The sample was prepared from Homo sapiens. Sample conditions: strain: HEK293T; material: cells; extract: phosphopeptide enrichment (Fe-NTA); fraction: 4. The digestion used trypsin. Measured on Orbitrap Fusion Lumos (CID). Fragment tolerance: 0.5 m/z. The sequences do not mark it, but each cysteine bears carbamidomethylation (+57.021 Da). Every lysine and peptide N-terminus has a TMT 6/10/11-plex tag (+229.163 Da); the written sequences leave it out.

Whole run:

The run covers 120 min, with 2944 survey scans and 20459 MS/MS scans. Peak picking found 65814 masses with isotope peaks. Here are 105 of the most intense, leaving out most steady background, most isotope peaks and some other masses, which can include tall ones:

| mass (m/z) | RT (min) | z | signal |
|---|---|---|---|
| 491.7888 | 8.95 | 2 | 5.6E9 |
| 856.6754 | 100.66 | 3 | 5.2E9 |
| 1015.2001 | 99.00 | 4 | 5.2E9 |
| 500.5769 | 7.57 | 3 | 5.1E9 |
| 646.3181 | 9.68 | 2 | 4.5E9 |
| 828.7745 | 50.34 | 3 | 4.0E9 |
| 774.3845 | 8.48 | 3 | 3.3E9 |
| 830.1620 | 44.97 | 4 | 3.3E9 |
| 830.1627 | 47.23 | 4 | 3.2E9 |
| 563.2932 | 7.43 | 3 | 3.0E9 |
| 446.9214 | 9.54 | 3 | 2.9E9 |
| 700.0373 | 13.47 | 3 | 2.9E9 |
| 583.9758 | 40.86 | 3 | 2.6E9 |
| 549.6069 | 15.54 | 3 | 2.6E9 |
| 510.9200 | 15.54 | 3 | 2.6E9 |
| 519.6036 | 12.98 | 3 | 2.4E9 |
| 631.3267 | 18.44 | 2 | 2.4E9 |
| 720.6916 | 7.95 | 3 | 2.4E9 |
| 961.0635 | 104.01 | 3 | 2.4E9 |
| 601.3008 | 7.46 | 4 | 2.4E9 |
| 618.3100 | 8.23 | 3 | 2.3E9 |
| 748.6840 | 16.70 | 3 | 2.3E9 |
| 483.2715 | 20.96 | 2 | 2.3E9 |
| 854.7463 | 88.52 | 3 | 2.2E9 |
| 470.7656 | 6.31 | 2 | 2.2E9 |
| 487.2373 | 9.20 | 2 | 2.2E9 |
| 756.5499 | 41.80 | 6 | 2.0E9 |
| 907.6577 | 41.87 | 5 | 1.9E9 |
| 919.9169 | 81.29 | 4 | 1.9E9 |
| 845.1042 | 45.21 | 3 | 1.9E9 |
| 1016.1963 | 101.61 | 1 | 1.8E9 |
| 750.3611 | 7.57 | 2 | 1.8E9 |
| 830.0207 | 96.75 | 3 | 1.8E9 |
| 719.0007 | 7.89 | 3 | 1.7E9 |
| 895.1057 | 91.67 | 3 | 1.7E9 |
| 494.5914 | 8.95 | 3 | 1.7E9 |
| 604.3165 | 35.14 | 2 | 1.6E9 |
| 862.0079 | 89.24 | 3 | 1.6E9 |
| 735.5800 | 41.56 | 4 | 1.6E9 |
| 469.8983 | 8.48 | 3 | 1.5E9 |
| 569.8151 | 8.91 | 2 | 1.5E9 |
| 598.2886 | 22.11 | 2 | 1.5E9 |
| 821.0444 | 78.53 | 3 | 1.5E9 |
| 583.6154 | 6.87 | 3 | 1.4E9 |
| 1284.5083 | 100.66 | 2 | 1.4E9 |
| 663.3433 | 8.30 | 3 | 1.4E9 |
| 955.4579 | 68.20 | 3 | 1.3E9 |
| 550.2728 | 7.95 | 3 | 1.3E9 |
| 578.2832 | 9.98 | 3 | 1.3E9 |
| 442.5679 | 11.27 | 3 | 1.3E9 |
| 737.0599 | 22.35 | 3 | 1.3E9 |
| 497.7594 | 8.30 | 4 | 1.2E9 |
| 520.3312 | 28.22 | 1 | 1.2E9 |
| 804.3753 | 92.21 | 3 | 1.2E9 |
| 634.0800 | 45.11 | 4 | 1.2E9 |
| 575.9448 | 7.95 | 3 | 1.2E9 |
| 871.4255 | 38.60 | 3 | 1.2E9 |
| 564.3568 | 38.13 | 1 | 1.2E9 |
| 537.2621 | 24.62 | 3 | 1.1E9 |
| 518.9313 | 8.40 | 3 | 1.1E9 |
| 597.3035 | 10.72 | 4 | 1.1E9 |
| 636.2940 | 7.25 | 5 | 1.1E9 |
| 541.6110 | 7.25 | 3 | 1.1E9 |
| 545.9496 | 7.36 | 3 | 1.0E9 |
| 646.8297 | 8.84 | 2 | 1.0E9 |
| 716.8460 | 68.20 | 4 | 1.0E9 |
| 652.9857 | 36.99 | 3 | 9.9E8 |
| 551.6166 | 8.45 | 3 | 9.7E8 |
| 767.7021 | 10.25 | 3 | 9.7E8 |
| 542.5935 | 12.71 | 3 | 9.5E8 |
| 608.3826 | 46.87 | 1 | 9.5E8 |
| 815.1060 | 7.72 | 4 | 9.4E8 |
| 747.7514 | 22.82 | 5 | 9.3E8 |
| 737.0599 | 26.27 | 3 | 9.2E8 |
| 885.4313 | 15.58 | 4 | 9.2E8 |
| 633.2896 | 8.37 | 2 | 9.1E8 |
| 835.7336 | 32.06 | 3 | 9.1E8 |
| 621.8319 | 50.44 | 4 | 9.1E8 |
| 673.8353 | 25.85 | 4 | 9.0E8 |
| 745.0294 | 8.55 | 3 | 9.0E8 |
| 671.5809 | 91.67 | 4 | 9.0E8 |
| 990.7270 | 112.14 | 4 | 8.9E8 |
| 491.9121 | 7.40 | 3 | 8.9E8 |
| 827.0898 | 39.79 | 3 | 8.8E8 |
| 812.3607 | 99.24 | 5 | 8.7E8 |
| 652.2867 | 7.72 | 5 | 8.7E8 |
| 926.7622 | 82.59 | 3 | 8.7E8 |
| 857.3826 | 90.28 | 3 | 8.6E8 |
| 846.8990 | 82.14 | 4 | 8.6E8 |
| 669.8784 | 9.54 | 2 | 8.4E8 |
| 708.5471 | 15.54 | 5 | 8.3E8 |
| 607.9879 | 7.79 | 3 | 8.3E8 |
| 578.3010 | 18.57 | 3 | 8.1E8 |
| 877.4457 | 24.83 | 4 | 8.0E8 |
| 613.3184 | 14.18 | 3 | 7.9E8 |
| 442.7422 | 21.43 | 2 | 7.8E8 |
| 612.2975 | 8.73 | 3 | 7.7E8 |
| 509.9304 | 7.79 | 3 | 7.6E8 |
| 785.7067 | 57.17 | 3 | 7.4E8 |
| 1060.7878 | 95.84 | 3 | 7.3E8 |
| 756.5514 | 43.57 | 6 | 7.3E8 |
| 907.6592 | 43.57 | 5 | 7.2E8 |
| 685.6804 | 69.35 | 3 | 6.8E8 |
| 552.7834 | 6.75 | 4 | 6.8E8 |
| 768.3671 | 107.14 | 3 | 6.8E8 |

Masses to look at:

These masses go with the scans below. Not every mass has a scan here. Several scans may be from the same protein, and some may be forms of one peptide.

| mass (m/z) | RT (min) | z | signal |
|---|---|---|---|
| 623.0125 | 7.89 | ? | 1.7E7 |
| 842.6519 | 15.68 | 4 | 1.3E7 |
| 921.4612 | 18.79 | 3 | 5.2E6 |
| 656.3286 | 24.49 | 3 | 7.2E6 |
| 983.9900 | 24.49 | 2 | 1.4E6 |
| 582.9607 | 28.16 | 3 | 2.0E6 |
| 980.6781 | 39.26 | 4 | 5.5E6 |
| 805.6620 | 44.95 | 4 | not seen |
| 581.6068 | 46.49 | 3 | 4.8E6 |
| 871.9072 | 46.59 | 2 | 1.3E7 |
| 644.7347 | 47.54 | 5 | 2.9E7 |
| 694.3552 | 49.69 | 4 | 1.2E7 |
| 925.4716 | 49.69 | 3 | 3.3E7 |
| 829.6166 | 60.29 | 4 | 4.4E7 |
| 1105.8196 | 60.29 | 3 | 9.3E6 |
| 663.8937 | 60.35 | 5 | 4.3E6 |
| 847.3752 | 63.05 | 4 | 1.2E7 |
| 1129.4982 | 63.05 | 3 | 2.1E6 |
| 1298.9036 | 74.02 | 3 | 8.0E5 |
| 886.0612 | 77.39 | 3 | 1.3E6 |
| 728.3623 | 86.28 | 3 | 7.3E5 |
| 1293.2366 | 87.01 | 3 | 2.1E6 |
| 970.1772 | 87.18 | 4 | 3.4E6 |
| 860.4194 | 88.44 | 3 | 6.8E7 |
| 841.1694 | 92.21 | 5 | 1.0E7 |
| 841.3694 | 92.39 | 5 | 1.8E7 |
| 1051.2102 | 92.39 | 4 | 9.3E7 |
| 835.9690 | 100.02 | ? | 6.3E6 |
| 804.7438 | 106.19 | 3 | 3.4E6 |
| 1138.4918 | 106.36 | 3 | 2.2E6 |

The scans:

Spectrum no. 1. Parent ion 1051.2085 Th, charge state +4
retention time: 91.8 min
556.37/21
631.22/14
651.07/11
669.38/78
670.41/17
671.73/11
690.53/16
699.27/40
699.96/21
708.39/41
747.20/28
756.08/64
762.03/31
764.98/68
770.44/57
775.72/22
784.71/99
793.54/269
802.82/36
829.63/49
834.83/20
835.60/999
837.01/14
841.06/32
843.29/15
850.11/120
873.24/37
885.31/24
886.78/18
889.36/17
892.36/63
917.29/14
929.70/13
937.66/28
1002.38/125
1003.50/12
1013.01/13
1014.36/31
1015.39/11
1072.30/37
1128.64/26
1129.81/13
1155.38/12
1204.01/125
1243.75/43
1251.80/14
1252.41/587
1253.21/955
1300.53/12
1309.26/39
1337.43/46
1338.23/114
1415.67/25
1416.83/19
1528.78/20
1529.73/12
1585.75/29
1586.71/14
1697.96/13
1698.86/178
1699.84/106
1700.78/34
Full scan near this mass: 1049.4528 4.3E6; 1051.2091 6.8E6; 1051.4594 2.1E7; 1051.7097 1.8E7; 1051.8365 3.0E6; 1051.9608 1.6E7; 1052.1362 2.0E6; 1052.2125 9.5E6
Candidates:
* AGPTLTDENGDDLGLPPS[+79.9663]PGDTSYYQDQVDDFHEAR: 85%
* AGPTLTDENGDDLGLPPSPGDT[+79.9663]SYYQDQVDDFHEAR: 5%
These differ only in where the modification sits.
Explained peaks for the first candidate: 556.37 is b4, 669.38 is b5, 670.41 is b5 M+1, 762.03 is y12++, 770.44 is b6, 793.54 is b14++, 835.60 is y21+++, 850.11 is b15++, 873.24 is y22+++, 885.31 is b7, 892.36 is y23+++, 937.66 is y15++, 1128.64 is b9, 1129.81 is b9 M+1, 1204.01 is y20++, 1252.41 is y21++, 1309.26 is y22++, 1337.43 is y23++, 1415.67 is b12, 1416.83 is b12 M+1, 1528.78 is b13, 1529.73 is b13 M+1, 1585.75 is b14, 1586.71 is b14 M+1, 1698.86 is b15, 1699.84 is b15 M+1

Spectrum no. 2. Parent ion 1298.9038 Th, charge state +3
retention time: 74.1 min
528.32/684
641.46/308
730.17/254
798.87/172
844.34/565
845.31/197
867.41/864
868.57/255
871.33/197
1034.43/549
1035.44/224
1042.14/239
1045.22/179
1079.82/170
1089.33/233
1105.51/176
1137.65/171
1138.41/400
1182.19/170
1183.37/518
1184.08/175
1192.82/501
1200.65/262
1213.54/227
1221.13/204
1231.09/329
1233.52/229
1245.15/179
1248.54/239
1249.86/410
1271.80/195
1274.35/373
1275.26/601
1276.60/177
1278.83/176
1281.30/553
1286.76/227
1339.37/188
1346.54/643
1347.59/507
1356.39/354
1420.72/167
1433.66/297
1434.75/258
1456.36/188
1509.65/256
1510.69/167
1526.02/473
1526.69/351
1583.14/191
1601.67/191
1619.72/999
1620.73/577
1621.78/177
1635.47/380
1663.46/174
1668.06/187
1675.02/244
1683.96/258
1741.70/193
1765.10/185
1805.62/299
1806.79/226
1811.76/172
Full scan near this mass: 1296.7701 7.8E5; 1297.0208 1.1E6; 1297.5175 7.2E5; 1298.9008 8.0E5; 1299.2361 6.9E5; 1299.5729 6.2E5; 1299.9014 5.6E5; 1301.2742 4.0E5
Candidates:
* GAEQDNPNQYSWGENYAGSSGLM[+15.9949]SAS[+79.9663]PELGPAQR at M+1: 90%
Explained peaks: 528.32 is y5, 641.46 is y6, 730.17 is b5, 798.87 is y15++, 844.34 is b6, 845.31 is b6 M+1, 867.41 is y8, 868.57 is y8 M+1, 871.33 is y17++, 1034.43 is y9, 1035.44 is y9 M+1, 1045.22 is y20++, 1089.33 is y22-H3PO4++, 1105.51 is y10, 1138.41 is y22++, 1182.19 is y23-H3PO4++, 1183.37 is b9, 1184.08 is b20-H2O++, 1192.82 is b20++ or y11, 1231.09 is y23++, 1274.35 is y24++, 1339.37 is y12, 1346.54 is b10, 1347.59 is b10 M+1, 1356.39 is y25++, 1433.66 is b11, 1434.75 is b11 M+1, 1509.65 is y14, 1510.69 is y14 M+1, 1526.02 is y28++, 1583.14 is y29++, 1601.67 is b12-H2O, 1619.72 is b12, 1620.73 is b12 M+1, 1663.46 is b30-H3PO4++, 1683.96 is b29++ or y16, 1805.62 is b14, 1806.79 is b14 M+1, 1811.76 is y18

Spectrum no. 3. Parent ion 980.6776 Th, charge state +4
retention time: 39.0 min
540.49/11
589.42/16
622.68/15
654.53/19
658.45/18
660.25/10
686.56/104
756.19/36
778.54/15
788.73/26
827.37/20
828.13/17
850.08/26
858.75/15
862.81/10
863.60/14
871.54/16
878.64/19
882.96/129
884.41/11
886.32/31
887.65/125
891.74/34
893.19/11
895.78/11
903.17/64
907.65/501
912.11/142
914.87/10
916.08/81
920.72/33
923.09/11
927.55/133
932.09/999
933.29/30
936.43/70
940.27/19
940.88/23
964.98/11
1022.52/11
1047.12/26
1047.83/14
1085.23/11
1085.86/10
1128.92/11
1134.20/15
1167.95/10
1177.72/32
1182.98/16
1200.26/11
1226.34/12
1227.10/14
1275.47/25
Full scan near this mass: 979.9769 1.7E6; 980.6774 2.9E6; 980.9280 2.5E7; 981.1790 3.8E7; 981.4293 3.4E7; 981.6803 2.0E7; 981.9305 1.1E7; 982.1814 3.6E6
Candidates: not identified

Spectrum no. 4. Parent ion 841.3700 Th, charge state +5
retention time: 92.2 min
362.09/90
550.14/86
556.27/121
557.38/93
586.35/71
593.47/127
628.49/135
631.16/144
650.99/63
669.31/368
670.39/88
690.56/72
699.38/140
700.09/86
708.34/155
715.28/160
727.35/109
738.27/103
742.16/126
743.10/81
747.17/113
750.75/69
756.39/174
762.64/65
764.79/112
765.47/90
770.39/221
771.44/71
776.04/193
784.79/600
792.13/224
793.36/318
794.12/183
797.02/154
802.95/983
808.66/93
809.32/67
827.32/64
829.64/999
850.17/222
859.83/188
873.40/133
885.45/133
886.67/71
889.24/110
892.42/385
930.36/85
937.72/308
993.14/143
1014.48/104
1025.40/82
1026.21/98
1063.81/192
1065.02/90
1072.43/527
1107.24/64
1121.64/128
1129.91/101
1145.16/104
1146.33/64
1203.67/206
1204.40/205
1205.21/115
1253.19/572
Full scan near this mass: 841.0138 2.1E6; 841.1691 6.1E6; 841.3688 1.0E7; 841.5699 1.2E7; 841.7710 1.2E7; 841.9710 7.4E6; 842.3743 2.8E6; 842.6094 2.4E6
Candidates:
* AGPTLTDENGDDLGLPPS[+79.9663]PGDTSYYQDQ[+0.9840]VDDFHEAR: 30%
* AGPTLTDENGDDLGLPPS[+79.9663]PGDTSYYQ[+0.9840]DQVDDFHEAR: 30%
* AGPTLTDENGDDLGLPPS[+79.9663]PGDTSYYQDQVDDFHEAR at M+1: 25%
A deamidated peptide is hard to tell from a heavier isotope of the unmodified one.
Explained peaks for the first candidate: 556.27 is b4, 650.99 is b11++, 669.31 is b5, 670.39 is b5 M+1, 756.39 is y6-H2O, 762.64 is y12++, 770.39 is b6, 771.44 is b6 M+1, 793.36 is b14++, 885.45 is b7, 889.24 is y7, 892.42 is y23+++, 930.36 is y24+++, 1014.48 is b8, 1072.43 is y18++, 1204.40 is y20++ or y21-H3PO4++, 1253.19 is y21++

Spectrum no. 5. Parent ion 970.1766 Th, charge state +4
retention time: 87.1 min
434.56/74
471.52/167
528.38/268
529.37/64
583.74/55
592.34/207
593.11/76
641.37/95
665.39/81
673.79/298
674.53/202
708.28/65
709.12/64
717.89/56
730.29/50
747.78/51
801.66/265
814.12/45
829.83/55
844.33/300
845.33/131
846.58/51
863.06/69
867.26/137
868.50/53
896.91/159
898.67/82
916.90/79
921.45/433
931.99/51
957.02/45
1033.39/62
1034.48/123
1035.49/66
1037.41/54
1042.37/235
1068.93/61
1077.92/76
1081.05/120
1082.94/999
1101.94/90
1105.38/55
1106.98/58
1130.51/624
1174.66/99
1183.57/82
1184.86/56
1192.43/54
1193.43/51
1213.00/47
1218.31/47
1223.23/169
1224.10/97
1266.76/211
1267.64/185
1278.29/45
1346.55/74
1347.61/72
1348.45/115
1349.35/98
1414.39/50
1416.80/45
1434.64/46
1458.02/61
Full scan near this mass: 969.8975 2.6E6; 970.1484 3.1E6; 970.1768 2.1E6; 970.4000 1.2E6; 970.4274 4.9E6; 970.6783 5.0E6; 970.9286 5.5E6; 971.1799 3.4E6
Candidates:
* GAEQDNPNQYSWGENYAGSSGLMSAS[+79.9663]PELGPAQR: 98%
Explained peaks: 471.52 is b7++ or y4, 528.38 is y5, 529.37 is y5 M+1, 592.34 is b9++, 641.37 is y6, 673.79 is b10++, 730.29 is b5, 814.12 is y17-H3PO4++, 844.33 is b6, 845.33 is b6 M+1, 863.06 is y17++, 867.26 is y8, 898.67 is y18++, 1034.48 is y9, 1035.49 is y9 M+1, 1081.05 is y22-H3PO4++, 1101.94 is y21++, 1105.38 is y10, 1183.57 is b9, 1192.43 is y11, 1193.43 is y11 M+1, 1223.23 is y23++, 1266.76 is y24++, 1278.29 is b22++, 1346.55 is b10, 1347.61 is b10 M+1, 1348.45 is y25++

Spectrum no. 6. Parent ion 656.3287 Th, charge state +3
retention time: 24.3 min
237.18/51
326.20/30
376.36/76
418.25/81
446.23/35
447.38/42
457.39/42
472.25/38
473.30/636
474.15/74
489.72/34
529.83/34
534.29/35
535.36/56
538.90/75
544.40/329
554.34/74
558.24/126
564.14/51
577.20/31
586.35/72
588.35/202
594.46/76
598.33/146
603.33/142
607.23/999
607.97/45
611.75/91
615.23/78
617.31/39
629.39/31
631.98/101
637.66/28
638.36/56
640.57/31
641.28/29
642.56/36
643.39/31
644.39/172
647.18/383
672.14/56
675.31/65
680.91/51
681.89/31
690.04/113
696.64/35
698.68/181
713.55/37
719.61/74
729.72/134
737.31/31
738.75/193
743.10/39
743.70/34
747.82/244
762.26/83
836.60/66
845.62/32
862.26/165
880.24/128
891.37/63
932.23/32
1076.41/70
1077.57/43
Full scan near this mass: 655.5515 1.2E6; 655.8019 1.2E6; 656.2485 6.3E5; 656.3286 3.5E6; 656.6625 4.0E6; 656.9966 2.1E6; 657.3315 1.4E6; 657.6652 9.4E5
Candidates:
* STPS[+79.9663]PTPVESSDPK: 90%
* ST[+79.9663]PSPTPVESSDPK: 5%
These differ only in where the modification sits.
Explained peaks for the first candidate: 376.36 is y1, 418.25 is b2, 473.30 is y2, 474.15 is y2 M+1, 538.90 is b8++, 544.40 is y8++, 554.34 is b9-H3PO4++, 588.35 is y3, 603.33 is b9++, 641.28 is b11-H3PO4++, 647.18 is b10++, 675.31 is y4, 698.68 is b12-H3PO4++, 738.75 is b12-H2O++, 747.82 is b12++ or b13-H3PO4++, 762.26 is y5, 862.26 is b6-H2O, 880.24 is b6, 891.37 is y6, 1076.41 is b8, 1077.57 is b8 M+1

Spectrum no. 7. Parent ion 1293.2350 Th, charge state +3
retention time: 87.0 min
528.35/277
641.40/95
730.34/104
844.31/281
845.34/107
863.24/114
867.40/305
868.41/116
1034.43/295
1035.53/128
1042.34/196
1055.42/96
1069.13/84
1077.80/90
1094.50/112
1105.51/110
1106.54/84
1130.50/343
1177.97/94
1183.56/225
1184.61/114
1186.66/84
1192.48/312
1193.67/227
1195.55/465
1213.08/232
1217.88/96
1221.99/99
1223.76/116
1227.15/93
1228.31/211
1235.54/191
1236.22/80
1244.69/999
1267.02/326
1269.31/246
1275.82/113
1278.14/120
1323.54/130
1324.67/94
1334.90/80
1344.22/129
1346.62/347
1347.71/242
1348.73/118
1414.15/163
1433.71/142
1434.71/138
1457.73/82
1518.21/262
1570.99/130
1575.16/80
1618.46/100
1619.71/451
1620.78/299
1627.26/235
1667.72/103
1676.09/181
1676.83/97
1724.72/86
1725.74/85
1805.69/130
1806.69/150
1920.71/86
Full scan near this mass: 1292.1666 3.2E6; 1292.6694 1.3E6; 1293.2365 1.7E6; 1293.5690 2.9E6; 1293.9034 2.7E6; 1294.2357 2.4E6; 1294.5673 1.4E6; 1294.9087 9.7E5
Same neutral mass as scan 5, at another charge and at about the same time. The peaks in common include that scan's y5, y6, y8, y9, y10, y11, y17++ and y24++.
Candidates:
* GAEQDNPNQYSWGENYAGSSGLMSAS[+79.9663]PELGPAQR: 98%
Explained peaks: 528.35 is y5, 641.40 is y6, 730.34 is b5, 844.31 is b6, 845.34 is b6 M+1, 863.24 is y17++, 867.40 is y8, 868.41 is y8 M+1, 1034.43 is y9, 1035.53 is y9 M+1, 1055.42 is b8, 1094.50 is y11-H3PO4, 1105.51 is y10, 1106.54 is y10 M+1, 1183.56 is b9, 1184.61 is b9 M+1, 1192.48 is y11, 1193.67 is y11 M+1, 1221.99 is b21++, 1267.02 is y24++, 1278.14 is b22++, 1323.54 is y12, 1324.67 is y12 M+1, 1346.62 is b10, 1347.71 is b10 M+1, 1433.71 is b11, 1434.71 is b11 M+1, 1575.16 is y29++, 1619.71 is b12, 1620.78 is b12 M+1, 1667.72 is y16, 1676.83 is b13, 1724.72 is y17, 1725.74 is y17 M+1, 1805.69 is b14, 1806.69 is b14 M+1

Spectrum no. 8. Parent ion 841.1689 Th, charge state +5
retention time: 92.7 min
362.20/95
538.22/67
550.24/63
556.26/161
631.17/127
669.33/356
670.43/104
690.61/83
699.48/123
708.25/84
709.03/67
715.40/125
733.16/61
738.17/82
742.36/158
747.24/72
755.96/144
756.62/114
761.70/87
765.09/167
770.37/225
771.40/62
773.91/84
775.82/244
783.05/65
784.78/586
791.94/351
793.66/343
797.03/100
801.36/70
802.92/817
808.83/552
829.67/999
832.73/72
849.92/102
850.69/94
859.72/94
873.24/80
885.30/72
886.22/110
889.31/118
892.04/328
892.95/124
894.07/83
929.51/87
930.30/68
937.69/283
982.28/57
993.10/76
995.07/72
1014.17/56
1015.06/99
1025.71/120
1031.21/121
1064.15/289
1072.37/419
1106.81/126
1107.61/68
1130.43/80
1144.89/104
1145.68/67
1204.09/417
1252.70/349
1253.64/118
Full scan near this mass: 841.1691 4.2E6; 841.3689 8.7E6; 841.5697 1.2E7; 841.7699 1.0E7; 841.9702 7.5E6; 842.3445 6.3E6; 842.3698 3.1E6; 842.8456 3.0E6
The same neutral mass as scan 1, at another charge. Recurring here: that scan's b4, b5, b6, b7, y20++, y21++, y22+++ and y23+++.
Candidates:
* AGPTLTDENGDDLGLPPS[+79.9663]PGDTSYYQDQVDDFHEAR: 85%
Explained peaks: 538.22 is b4-H2O, 556.26 is b4, 669.33 is b5, 670.43 is b5 M+1, 742.36 is a6, 770.37 is b6, 771.40 is b6 M+1, 802.92 is y20+++ or y21-H3PO4+++, 873.24 is y22+++, 885.30 is b7, 889.31 is y7, 892.04 is y23+++, 995.07 is y16++, 1025.71 is y27+++, 1072.37 is y18++, 1144.89 is y30+++, 1204.09 is y20++, 1252.70 is y21++

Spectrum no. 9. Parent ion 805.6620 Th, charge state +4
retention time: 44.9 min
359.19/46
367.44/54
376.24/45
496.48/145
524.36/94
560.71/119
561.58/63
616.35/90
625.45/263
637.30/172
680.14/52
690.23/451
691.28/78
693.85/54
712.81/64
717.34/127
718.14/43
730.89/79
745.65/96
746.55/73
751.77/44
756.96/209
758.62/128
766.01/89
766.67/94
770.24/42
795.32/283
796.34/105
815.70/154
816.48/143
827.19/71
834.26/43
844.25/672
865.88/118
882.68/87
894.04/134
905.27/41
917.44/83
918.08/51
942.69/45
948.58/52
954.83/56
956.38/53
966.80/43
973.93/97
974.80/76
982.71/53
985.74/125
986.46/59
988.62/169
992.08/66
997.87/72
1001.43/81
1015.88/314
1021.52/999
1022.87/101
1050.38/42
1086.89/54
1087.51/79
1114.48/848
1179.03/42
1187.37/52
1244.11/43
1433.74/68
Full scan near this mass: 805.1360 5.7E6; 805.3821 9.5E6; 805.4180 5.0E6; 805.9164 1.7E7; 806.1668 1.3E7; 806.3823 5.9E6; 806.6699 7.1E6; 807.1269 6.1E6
Candidates:
* ESEDKPEIEDVGS[-18.0106]DEEEEKK: 75%
* ESEDKPEIEDVGSD[-18.0106]EEEEKK: 10%
These differ only in where the modification sits.
Explained peaks for the first candidate: 359.19 is b1, 367.44 is y2++, 376.24 is y1, 496.48 is y4++, 524.36 is b5++, 560.71 is y5++, 625.45 is y6++, 637.30 is b7++, 690.23 is b4, 691.28 is b4 M+1, 693.85 is b8++, 717.34 is y8++, 758.62 is b9++, 795.32 is y10++, 815.70 is b10++, 844.25 is y16+++, 865.88 is b11++, 882.68 is y17+++, 894.04 is b12++, 917.44 is y12++, 973.93 is y13++, 985.74 is b14++, 1244.11 is b18++, 1433.74 is y8

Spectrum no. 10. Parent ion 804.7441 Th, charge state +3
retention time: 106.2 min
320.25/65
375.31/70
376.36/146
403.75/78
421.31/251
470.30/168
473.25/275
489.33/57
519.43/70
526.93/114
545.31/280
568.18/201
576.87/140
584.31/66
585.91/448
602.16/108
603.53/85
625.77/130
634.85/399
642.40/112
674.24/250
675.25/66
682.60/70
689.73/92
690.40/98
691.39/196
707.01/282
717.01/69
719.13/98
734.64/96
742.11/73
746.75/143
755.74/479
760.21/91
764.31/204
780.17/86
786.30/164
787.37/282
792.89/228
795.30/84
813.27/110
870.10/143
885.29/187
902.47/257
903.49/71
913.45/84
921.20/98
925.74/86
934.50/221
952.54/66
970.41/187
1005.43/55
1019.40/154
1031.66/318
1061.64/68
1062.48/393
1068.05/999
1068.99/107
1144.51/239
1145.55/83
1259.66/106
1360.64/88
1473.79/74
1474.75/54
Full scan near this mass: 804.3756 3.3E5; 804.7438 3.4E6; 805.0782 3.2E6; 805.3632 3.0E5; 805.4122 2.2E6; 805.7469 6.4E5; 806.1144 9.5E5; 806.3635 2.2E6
Candidates:
* RAS[+79.9663]LSDLTDLEDIEGLTVR: 95%
Explained peaks: 320.25 is b4-H3PO4++, 375.31 is y3, 421.31 is b6-H3PO4++, 470.30 is b6++ or y4-H2O, 526.93 is b7++, 545.31 is y5, 585.91 is b9-H3PO4++, 625.77 is b9-H2O++, 634.85 is b9++, 642.40 is b10-H3PO4++, 674.24 is y6, 675.25 is y6 M+1, 691.39 is b10++, 707.01 is b11-H3PO4++, 755.74 is b11++, 764.31 is b12-H3PO4++, 787.37 is y7, 795.30 is y14++, 813.27 is b12++, 870.10 is b13++, 885.29 is b14-H3PO4++ or y8-NH3, 902.47 is y8, 903.49 is y8 M+1, 934.50 is b14++, 970.41 is b16-H3PO4++, 1019.40 is b16++, 1031.66 is y9, 1144.51 is y10, 1145.55 is y10 M+1, 1259.66 is y11, 1360.64 is y12, 1473.79 is y13, 1474.75 is y13 M+1

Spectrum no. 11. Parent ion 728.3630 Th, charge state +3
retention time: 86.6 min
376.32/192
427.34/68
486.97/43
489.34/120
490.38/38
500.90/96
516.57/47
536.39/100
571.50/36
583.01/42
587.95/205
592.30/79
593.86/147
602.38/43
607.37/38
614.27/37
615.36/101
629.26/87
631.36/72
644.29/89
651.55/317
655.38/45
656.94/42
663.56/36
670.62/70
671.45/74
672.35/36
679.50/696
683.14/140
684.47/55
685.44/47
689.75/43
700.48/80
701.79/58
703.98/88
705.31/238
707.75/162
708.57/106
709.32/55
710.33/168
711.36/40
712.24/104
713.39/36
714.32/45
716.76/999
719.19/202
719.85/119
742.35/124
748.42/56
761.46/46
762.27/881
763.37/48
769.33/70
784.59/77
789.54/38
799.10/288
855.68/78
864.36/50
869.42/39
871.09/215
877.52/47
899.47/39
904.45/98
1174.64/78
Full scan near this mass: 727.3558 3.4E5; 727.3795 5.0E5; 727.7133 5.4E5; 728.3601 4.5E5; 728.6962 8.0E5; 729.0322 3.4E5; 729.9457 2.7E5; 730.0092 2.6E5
Candidates:
* QQHDDFADDIS[+79.9663]LLK: 99%
Explained peaks: 376.32 is y1, 489.34 is y2, 490.38 is y2 M+1, 500.90 is b6++, 536.39 is b7++, 592.30 is y8++, 593.86 is b8++, 602.38 is y3, 651.55 is b9++, 671.45 is y4-H3PO4, 672.35 is y4-H3PO4 M+1, 707.75 is b10++, 710.33 is a4, 742.35 is b11-H3PO4++, 769.33 is y4, 784.59 is y5-H3PO4, 799.10 is b12-H3PO4++, 855.68 is b13-H3PO4++, 899.47 is y6-H3PO4, 904.45 is b13++ or y13-H2O++

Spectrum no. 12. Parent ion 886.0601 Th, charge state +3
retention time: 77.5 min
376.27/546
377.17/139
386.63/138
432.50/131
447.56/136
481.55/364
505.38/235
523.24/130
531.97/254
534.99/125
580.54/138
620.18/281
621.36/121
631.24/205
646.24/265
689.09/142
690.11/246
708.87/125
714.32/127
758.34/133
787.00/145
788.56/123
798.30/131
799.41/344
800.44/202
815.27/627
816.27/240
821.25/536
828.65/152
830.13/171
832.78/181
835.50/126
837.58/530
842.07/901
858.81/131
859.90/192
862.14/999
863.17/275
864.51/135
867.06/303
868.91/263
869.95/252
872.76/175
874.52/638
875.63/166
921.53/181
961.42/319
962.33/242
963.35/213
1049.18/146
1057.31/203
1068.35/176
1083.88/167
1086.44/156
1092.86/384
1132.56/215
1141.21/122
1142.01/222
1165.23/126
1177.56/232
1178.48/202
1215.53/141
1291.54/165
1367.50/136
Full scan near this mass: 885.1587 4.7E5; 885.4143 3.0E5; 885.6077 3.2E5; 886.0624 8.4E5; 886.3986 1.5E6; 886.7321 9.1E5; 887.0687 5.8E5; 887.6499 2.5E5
Candidates:
* TSAAACAVTDLSDDS[+79.9663]DFDEK: 55%
* TSAAACAVTDLS[+79.9663]DDSDFDEK: 35%
These differ only in where the modification sits.
Explained peaks for the first candidate: 376.27 is y1, 377.17 is y1 M+1, 505.38 is y2, 620.18 is y3, 621.36 is y3 M+1, 631.24 is b5, 798.30 is y11++, 799.41 is y12-H3PO4++, 961.42 is b8, 962.33 is b8 M+1, 1049.18 is y16++ or y6, 1141.21 is b19++, 1177.56 is b10, 1178.48 is b10 M+1

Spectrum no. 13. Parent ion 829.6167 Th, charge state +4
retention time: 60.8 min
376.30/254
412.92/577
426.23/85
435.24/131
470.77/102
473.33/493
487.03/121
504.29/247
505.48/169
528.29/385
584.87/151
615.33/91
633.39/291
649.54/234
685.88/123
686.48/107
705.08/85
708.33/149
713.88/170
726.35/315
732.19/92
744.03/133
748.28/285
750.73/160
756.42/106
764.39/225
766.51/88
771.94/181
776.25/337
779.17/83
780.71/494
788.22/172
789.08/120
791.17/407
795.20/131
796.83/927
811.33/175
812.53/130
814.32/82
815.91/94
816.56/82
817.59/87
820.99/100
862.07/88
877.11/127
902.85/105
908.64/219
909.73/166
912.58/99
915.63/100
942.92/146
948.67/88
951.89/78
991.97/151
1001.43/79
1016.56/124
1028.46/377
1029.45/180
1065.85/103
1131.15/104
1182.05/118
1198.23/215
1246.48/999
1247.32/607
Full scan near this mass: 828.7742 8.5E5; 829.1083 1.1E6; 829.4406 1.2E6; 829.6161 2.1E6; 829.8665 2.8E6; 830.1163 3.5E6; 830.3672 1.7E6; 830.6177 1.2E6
Candidates:
* TAHNSEADLEES[+79.9663]FNEHELEPSS[+79.9663]PK: 85%
* TAHNSEADLEES[+79.9663]FNEHELEPS[+79.9663]SPK: 10%
These differ only in where the modification sits.
Explained peaks for the first candidate: 376.30 is y1, 412.92 is y5++, 435.24 is b6++, 470.77 is b7++, 473.33 is y2, 528.29 is b8++, 584.87 is b9++, 649.54 is b10++, 713.88 is b11++, 726.35 is y5-H3PO4, 816.56 is y18+++, 862.07 is y12++ or b13-H2O++, 1131.15 is y16++, 1182.05 is b18++, 1246.48 is b19++

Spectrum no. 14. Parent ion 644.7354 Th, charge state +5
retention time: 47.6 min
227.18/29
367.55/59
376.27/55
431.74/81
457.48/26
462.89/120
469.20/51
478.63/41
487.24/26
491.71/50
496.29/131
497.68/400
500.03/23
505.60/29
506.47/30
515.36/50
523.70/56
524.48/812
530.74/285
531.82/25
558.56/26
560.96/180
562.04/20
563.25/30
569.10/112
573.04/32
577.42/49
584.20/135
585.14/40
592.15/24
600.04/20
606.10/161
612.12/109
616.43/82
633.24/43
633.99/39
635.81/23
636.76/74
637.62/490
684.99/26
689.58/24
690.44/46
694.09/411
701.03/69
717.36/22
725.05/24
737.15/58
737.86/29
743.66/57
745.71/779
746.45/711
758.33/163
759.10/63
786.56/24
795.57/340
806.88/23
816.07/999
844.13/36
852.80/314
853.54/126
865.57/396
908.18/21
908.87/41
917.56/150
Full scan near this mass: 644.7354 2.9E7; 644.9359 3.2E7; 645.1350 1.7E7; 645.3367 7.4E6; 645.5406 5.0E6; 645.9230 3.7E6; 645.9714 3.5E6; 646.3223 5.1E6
Candidates:
* ESEDKPEIEDVGS[-18.0106]DEEEEKK: 50%
* ESEDKPEIEDVGSDE[-18.0106]EEEKK: 20%
* ESEDKPEIEDVGSD[-18.0106]EEEEKK: 5%
* ESEDKPEIEDVGSDEE[-18.0106]EEKK: 5%
These differ only in where the modification sits.
Explained peaks for the first candidate: 376.27 is y1, 431.74 is y3++, 496.29 is y4++, 524.48 is b5++, 530.74 is y10+++, 560.96 is y5++, 569.10 is y11+++, 606.10 is y12-H2O+++, 612.12 is y12+++, 637.62 is b7++, 690.44 is b4, 694.09 is b8++, 758.33 is b9++, 795.57 is y10++, 816.07 is b10++, 852.80 is y11++, 865.57 is b11++, 917.56 is y12++

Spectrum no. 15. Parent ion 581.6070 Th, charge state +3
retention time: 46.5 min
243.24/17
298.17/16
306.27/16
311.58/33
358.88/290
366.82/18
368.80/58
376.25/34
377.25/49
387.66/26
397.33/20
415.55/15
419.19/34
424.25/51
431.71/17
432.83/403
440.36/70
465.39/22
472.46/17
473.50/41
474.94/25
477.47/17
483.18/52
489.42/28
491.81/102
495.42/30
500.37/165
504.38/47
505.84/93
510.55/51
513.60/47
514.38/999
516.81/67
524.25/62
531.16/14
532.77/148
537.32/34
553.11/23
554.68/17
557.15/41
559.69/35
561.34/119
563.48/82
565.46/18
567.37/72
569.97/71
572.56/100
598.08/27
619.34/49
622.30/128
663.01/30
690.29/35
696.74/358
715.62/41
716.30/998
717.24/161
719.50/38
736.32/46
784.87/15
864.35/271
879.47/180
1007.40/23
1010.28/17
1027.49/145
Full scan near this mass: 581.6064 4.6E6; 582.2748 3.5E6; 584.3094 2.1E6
Candidates:
* S[+79.9663]PQNQYPAELMR: 99%
Explained peaks: 358.88 is y6++, 419.19 is y3, 432.83 is b5++, 440.36 is y7++, 465.39 is b6-H3PO4++, 504.38 is y8++, 514.38 is b6++, 524.25 is b3-H3PO4, 561.34 is y9++, 619.34 is y5, 622.30 is b3, 663.01 is b9++, 716.30 is y6, 717.24 is y6 M+1, 736.32 is b4, 864.35 is b5, 879.47 is y7, 1027.49 is b6

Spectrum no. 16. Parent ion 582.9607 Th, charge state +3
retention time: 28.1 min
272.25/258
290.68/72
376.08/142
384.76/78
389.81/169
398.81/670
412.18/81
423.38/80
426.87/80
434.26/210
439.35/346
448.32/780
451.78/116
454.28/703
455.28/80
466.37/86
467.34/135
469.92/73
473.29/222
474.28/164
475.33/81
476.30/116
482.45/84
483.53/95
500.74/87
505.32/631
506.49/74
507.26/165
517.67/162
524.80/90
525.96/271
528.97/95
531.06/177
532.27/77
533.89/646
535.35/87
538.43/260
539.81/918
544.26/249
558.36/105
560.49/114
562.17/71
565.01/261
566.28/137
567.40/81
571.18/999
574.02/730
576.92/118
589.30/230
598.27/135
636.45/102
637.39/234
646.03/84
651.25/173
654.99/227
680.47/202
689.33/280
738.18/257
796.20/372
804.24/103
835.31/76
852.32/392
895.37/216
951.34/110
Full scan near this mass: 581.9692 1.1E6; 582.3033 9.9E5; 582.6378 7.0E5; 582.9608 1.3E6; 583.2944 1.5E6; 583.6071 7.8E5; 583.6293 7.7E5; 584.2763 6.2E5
Candidates:
* HVNSEVNSVLS[+79.9663]PR: 95%
Explained peaks: 272.25 is y2, 290.68 is b3++, 398.81 is b5++, 426.87 is y7++, 439.35 is y3 or b6-H2O++, 448.32 is b6++, 454.28 is y4-H3PO4, 455.28 is y4-H3PO4 M+1, 466.37 is b2, 476.30 is y8++, 505.32 is b7++, 539.81 is b8-H2O++, 562.17 is b3-H2O, 598.27 is b9++, 651.25 is y5, 654.99 is b10++, 689.33 is b11-H3PO4++, 738.18 is y6 or b11++, 796.20 is b5, 835.31 is y7-NH3, 852.32 is y7, 895.37 is b6, 951.34 is y8

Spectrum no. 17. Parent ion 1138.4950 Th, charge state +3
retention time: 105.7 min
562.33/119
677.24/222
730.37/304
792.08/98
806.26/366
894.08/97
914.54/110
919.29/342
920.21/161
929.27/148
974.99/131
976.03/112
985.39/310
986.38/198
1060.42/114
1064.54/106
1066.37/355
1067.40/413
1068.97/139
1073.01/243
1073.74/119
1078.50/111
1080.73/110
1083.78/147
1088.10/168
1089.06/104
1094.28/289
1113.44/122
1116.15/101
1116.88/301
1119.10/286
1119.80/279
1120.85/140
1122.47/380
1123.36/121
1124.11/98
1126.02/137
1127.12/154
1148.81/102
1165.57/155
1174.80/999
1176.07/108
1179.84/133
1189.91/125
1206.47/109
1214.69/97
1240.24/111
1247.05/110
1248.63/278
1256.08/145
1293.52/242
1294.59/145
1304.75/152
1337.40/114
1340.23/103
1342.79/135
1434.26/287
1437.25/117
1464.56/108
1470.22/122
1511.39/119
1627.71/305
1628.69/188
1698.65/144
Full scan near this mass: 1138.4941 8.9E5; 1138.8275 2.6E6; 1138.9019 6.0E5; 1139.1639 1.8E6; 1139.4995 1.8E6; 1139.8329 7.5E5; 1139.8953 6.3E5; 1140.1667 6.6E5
Candidates:
* LEEEPSASS[+79.9663]PQYACDFNLFLEDSADNR: 90%
* LEEEPSAS[+79.9663]SPQYACDFNLFLEDSADNR: 10%
These differ only in where the modification sits.
Explained peaks for the first candidate: 562.33 is y5, 677.24 is y6, 730.37 is b4, 806.26 is y7, 894.08 is y15++, 914.54 is b6, 919.29 is y8, 920.21 is y8 M+1, 985.39 is b7, 986.38 is b7 M+1, 1066.37 is y9, 1068.97 is b17-H3PO4++, 1088.10 is y18++, 1122.47 is y19-H3PO4++, 1165.57 is b18-H2O++, 1174.80 is b18++, 1293.52 is y11, 1294.59 is y11 M+1, 1304.75 is b20++, 1342.79 is y23++, 1464.56 is b11, 1470.22 is b23++, 1627.71 is b12, 1628.69 is b12 M+1, 1698.65 is b13

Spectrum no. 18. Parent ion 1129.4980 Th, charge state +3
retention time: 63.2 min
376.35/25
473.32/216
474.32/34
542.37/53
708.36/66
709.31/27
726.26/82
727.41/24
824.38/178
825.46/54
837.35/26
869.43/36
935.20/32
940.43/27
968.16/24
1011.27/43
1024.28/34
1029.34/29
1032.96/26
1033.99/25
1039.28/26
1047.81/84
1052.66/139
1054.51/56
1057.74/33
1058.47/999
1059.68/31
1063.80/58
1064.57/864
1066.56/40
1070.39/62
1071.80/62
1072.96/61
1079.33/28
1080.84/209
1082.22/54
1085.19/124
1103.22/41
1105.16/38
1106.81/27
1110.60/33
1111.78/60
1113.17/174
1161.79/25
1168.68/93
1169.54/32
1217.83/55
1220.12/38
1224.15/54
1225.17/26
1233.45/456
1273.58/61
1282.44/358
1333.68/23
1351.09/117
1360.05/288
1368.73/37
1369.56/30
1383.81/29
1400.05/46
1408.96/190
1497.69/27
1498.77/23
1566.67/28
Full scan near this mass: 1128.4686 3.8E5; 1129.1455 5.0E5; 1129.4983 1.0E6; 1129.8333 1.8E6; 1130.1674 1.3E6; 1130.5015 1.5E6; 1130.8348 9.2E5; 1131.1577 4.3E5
Candidates:
* TAHNSEAADLEES[+79.9663]FNEHELEPSS[+79.9663]PK: 95%
* TAHNSEAADLEES[+79.9663]FNEHELEPS[+79.9663]SPK: 5%
These differ only in where the modification sits.
Explained peaks for the first candidate: 376.35 is y1, 473.32 is y2, 474.32 is y2 M+1, 542.37 is y3-H3PO4, 726.26 is y5-H3PO4, 824.38 is y5, 825.46 is y5 M+1, 869.43 is b6, 940.43 is b7, 1047.81 is b17-H3PO4++, 1066.56 is y7, 1082.22 is y16-H3PO4++, 1168.68 is b19-H3PO4++, 1224.15 is y18++, 1233.45 is b20-H3PO4++, 1282.44 is b20++, 1368.73 is b11, 1369.56 is b11 M+1, 1408.96 is b23-H3PO4++, 1497.69 is b12, 1498.77 is b12 M+1, 1566.67 is b13-H3PO4

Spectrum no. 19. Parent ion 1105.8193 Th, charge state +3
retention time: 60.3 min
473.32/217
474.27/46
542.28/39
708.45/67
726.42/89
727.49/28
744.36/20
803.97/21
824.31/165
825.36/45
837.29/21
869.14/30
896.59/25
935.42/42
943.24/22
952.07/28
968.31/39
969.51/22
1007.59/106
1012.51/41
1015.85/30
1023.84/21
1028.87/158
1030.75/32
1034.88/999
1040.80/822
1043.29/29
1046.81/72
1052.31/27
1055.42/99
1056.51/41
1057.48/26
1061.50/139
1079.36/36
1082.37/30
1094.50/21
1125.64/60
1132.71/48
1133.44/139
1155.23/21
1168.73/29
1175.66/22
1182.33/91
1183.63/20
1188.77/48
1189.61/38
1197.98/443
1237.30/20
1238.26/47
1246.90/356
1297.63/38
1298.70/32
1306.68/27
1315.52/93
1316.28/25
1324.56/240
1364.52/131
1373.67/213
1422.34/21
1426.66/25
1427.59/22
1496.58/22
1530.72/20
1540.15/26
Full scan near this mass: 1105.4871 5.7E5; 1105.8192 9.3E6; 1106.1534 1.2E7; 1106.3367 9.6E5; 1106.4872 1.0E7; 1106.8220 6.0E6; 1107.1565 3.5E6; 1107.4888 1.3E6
Same neutral mass as scan 13, at another charge. Shared peaks include that scan's b18++, b19++ and y2.
Candidates:
* TAHNSEADLEES[+79.9663]FNEHELEPSS[+79.9663]PK: 90%
* TAHNSEADLEES[+79.9663]FNEHELEPS[+79.9663]SPK: 5%
These differ only in where the modification sits.
Explained peaks for the first candidate: 473.32 is y2, 474.27 is y2 M+1, 542.28 is y3-H3PO4, 726.42 is y5-H3PO4, 824.31 is y5, 825.36 is y5 M+1, 896.59 is y13-H3PO4++, 935.42 is y6-H2O, 943.24 is b15-H3PO4++, 1055.42 is b8, 1056.51 is b8 M+1, 1125.64 is b17++, 1133.44 is b18-H3PO4++, 1182.33 is b18++, 1197.98 is b19-H3PO4++, 1246.90 is b19++, 1297.63 is b10, 1298.70 is b10 M+1, 1315.52 is y9-NH3, 1426.66 is b11, 1427.59 is b11 M+1

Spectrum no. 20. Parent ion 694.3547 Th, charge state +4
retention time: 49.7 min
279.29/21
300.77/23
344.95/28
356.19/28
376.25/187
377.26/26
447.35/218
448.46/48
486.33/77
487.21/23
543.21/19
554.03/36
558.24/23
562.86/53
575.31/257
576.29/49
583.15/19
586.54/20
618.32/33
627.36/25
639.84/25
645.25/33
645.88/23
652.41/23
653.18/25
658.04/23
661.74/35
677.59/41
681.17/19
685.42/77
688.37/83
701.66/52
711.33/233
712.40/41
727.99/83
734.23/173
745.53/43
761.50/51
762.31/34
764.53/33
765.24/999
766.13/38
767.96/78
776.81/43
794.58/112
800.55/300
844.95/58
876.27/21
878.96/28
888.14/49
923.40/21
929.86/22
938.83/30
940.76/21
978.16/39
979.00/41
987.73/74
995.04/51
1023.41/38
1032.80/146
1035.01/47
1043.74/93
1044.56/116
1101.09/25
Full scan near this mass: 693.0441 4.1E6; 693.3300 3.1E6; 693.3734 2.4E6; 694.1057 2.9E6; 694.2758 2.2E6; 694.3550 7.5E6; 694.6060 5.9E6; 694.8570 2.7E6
Candidates:
* QQPQPSQTES[+79.9663]PQEAQIIQAK: 98%
Explained peaks: 376.25 is y1, 377.26 is y1 M+1, 447.35 is y2, 448.46 is y2 M+1, 486.33 is b2, 487.21 is b2 M+1, 575.31 is y3, 576.29 is y3 M+1, 688.37 is y4, 711.33 is b4, 761.50 is y11++, 923.40 is b14++, 995.04 is b16-H3PO4++, 1032.80 is y16++, 1043.74 is b16++

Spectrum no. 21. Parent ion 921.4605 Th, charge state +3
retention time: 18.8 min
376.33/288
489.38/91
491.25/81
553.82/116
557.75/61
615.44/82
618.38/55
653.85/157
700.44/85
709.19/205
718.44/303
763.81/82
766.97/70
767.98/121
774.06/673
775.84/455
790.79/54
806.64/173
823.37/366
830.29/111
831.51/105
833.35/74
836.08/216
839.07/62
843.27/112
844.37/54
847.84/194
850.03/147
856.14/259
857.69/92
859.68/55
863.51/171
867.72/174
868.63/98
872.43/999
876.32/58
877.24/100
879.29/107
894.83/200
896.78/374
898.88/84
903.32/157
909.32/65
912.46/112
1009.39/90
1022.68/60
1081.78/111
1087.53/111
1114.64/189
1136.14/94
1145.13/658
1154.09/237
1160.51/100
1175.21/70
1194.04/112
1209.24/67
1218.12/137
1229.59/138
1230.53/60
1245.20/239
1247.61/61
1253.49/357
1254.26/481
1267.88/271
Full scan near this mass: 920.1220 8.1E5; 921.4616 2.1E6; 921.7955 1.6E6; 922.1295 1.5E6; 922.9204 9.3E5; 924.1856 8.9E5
Candidates:
* DKEVS[+79.9663]DDEAEEKEDK: 99%
Explained peaks: 376.33 is y1, 489.38 is y4++, 491.25 is y2, 553.82 is y5++, 557.75 is b6-H3PO4++, 615.44 is b7-H3PO4++, 618.38 is y6++, 653.85 is y7++, 718.44 is y8++, 766.97 is y9-H2O++, 775.84 is y9++, 833.35 is y10++, 912.46 is b4-H2O, 1087.53 is b13-H3PO4++, 1114.64 is b6-H3PO4, 1145.13 is b14-H3PO4++, 1194.04 is b14++, 1229.59 is b7-H3PO4, 1230.53 is b7-H3PO4 M+1

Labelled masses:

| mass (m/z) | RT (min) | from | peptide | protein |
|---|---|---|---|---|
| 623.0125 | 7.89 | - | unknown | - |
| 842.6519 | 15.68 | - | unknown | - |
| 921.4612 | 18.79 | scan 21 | DKEVS[+79.9663]DDEAEEKEDK | HSP90AA1 |
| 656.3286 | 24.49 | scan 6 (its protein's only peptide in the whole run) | STPS[+79.9663]PTPVESSDPK (site uncertain) | ZNF358 (rests on one peptide) |
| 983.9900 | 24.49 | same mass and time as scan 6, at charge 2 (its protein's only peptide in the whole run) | STPS[+79.9663]PTPVESSDPK (site uncertain) | ZNF358 (rests on one peptide) |
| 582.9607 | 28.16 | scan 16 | HVNSEVNSVLS[+79.9663]PR | PUM1 |
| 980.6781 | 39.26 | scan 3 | unknown | - |
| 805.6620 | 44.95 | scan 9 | ESEDKPEIEDVGS[-18.0106]DEEEEKK (site uncertain) | HSP90AA1 |
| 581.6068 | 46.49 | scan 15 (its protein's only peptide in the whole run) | S[+79.9663]PQNQYPAELMR | MCM7 (rests on one peptide) |
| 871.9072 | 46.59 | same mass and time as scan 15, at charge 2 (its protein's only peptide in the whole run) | S[+79.9663]PQNQYPAELMR | MCM7 (rests on one peptide) |
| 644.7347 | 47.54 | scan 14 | ESEDKPEIEDVGS[-18.0106]DEEEEKK (only a guess) | HSP90AA1, if the peptide is right |
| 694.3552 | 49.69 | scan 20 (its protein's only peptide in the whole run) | QQPQPSQTES[+79.9663]PQEAQIIQAK | CCNE2 (rests on one peptide) |
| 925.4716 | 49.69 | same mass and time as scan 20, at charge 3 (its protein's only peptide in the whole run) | QQPQPSQTES[+79.9663]PQEAQIIQAK | CCNE2 (rests on one peptide) |
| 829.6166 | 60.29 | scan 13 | TAHNSEADLEES[+79.9663]FNEHELEPSS[+79.9663]PK (site uncertain) | PHF6 |
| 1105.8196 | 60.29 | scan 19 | TAHNSEADLEES[+79.9663]FNEHELEPSS[+79.9663]PK (site uncertain) | PHF6 |
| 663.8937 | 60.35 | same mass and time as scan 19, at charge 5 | TAHNSEADLEES[+79.9663]FNEHELEPSS[+79.9663]PK (site uncertain) | PHF6 |
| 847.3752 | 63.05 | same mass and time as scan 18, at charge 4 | TAHNSEAADLEES[+79.9663]FNEHELEPSS[+79.9663]PK (site uncertain) | a variant or close relative of PHF6 |
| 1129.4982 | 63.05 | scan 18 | TAHNSEAADLEES[+79.9663]FNEHELEPSS[+79.9663]PK (site uncertain) | a variant or close relative of PHF6 |
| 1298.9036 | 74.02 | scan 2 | GAEQDNPNQYSWGENYAGSSGLM[+15.9949]SAS[+79.9663]PELGPAQR at M+1 | PANK4 |
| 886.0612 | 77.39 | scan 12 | TSAAACAVTDLSDDS[+79.9663]DFDEK (site uncertain) | UTP3 |
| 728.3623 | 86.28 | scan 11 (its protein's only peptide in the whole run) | QQHDDFADDIS[+79.9663]LLK | BACE1 (rests on one peptide) |
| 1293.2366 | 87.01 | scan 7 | GAEQDNPNQYSWGENYAGSSGLMSAS[+79.9663]PELGPAQR | PANK4 |
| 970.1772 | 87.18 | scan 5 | GAEQDNPNQYSWGENYAGSSGLMSAS[+79.9663]PELGPAQR | PANK4 |
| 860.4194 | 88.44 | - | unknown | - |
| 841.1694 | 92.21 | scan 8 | AGPTLTDENGDDLGLPPS[+79.9663]PGDTSYYQDQVDDFHEAR | UTP3 |
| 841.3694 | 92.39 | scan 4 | AGPTLTDENGDDLGLPPS[+79.9663]PGDTSYYQDQ[+0.9840]VDDFHEAR (uncertain) | UTP3 |
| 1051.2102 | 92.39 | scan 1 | AGPTLTDENGDDLGLPPS[+79.9663]PGDTSYYQDQVDDFHEAR (site uncertain) | UTP3 |
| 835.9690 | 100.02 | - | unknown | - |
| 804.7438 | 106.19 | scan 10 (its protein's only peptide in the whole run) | RAS[+79.9663]LSDLTDLEDIEGLTVR | RFFL (rests on one peptide) |
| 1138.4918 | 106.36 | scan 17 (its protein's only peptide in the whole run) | LEEEPSASS[+79.9663]PQYACDFNLFLEDSADNR (site uncertain) | ERCC6L (rests on one peptide) |

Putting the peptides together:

- Scans 1, 4, 8 and 12: 2 peptides of Something about silencing protein 10 (UTP3, Q9NQZ2). These scans cover residues 20-55 and 354-373 of its 479 residues.
- Scans 9 and 21: 2 peptides of Heat shock protein HSP 90-alpha (HSP90AA1, P07900). These scans cover residues 227-241 and 251-270 of its 732 residues. Scan 14 may belong here too.
- Scans 13, 18 and 19: 2 peptides of PHD finger protein 6 (PHF6, Q8IWS0) or of its close relatives.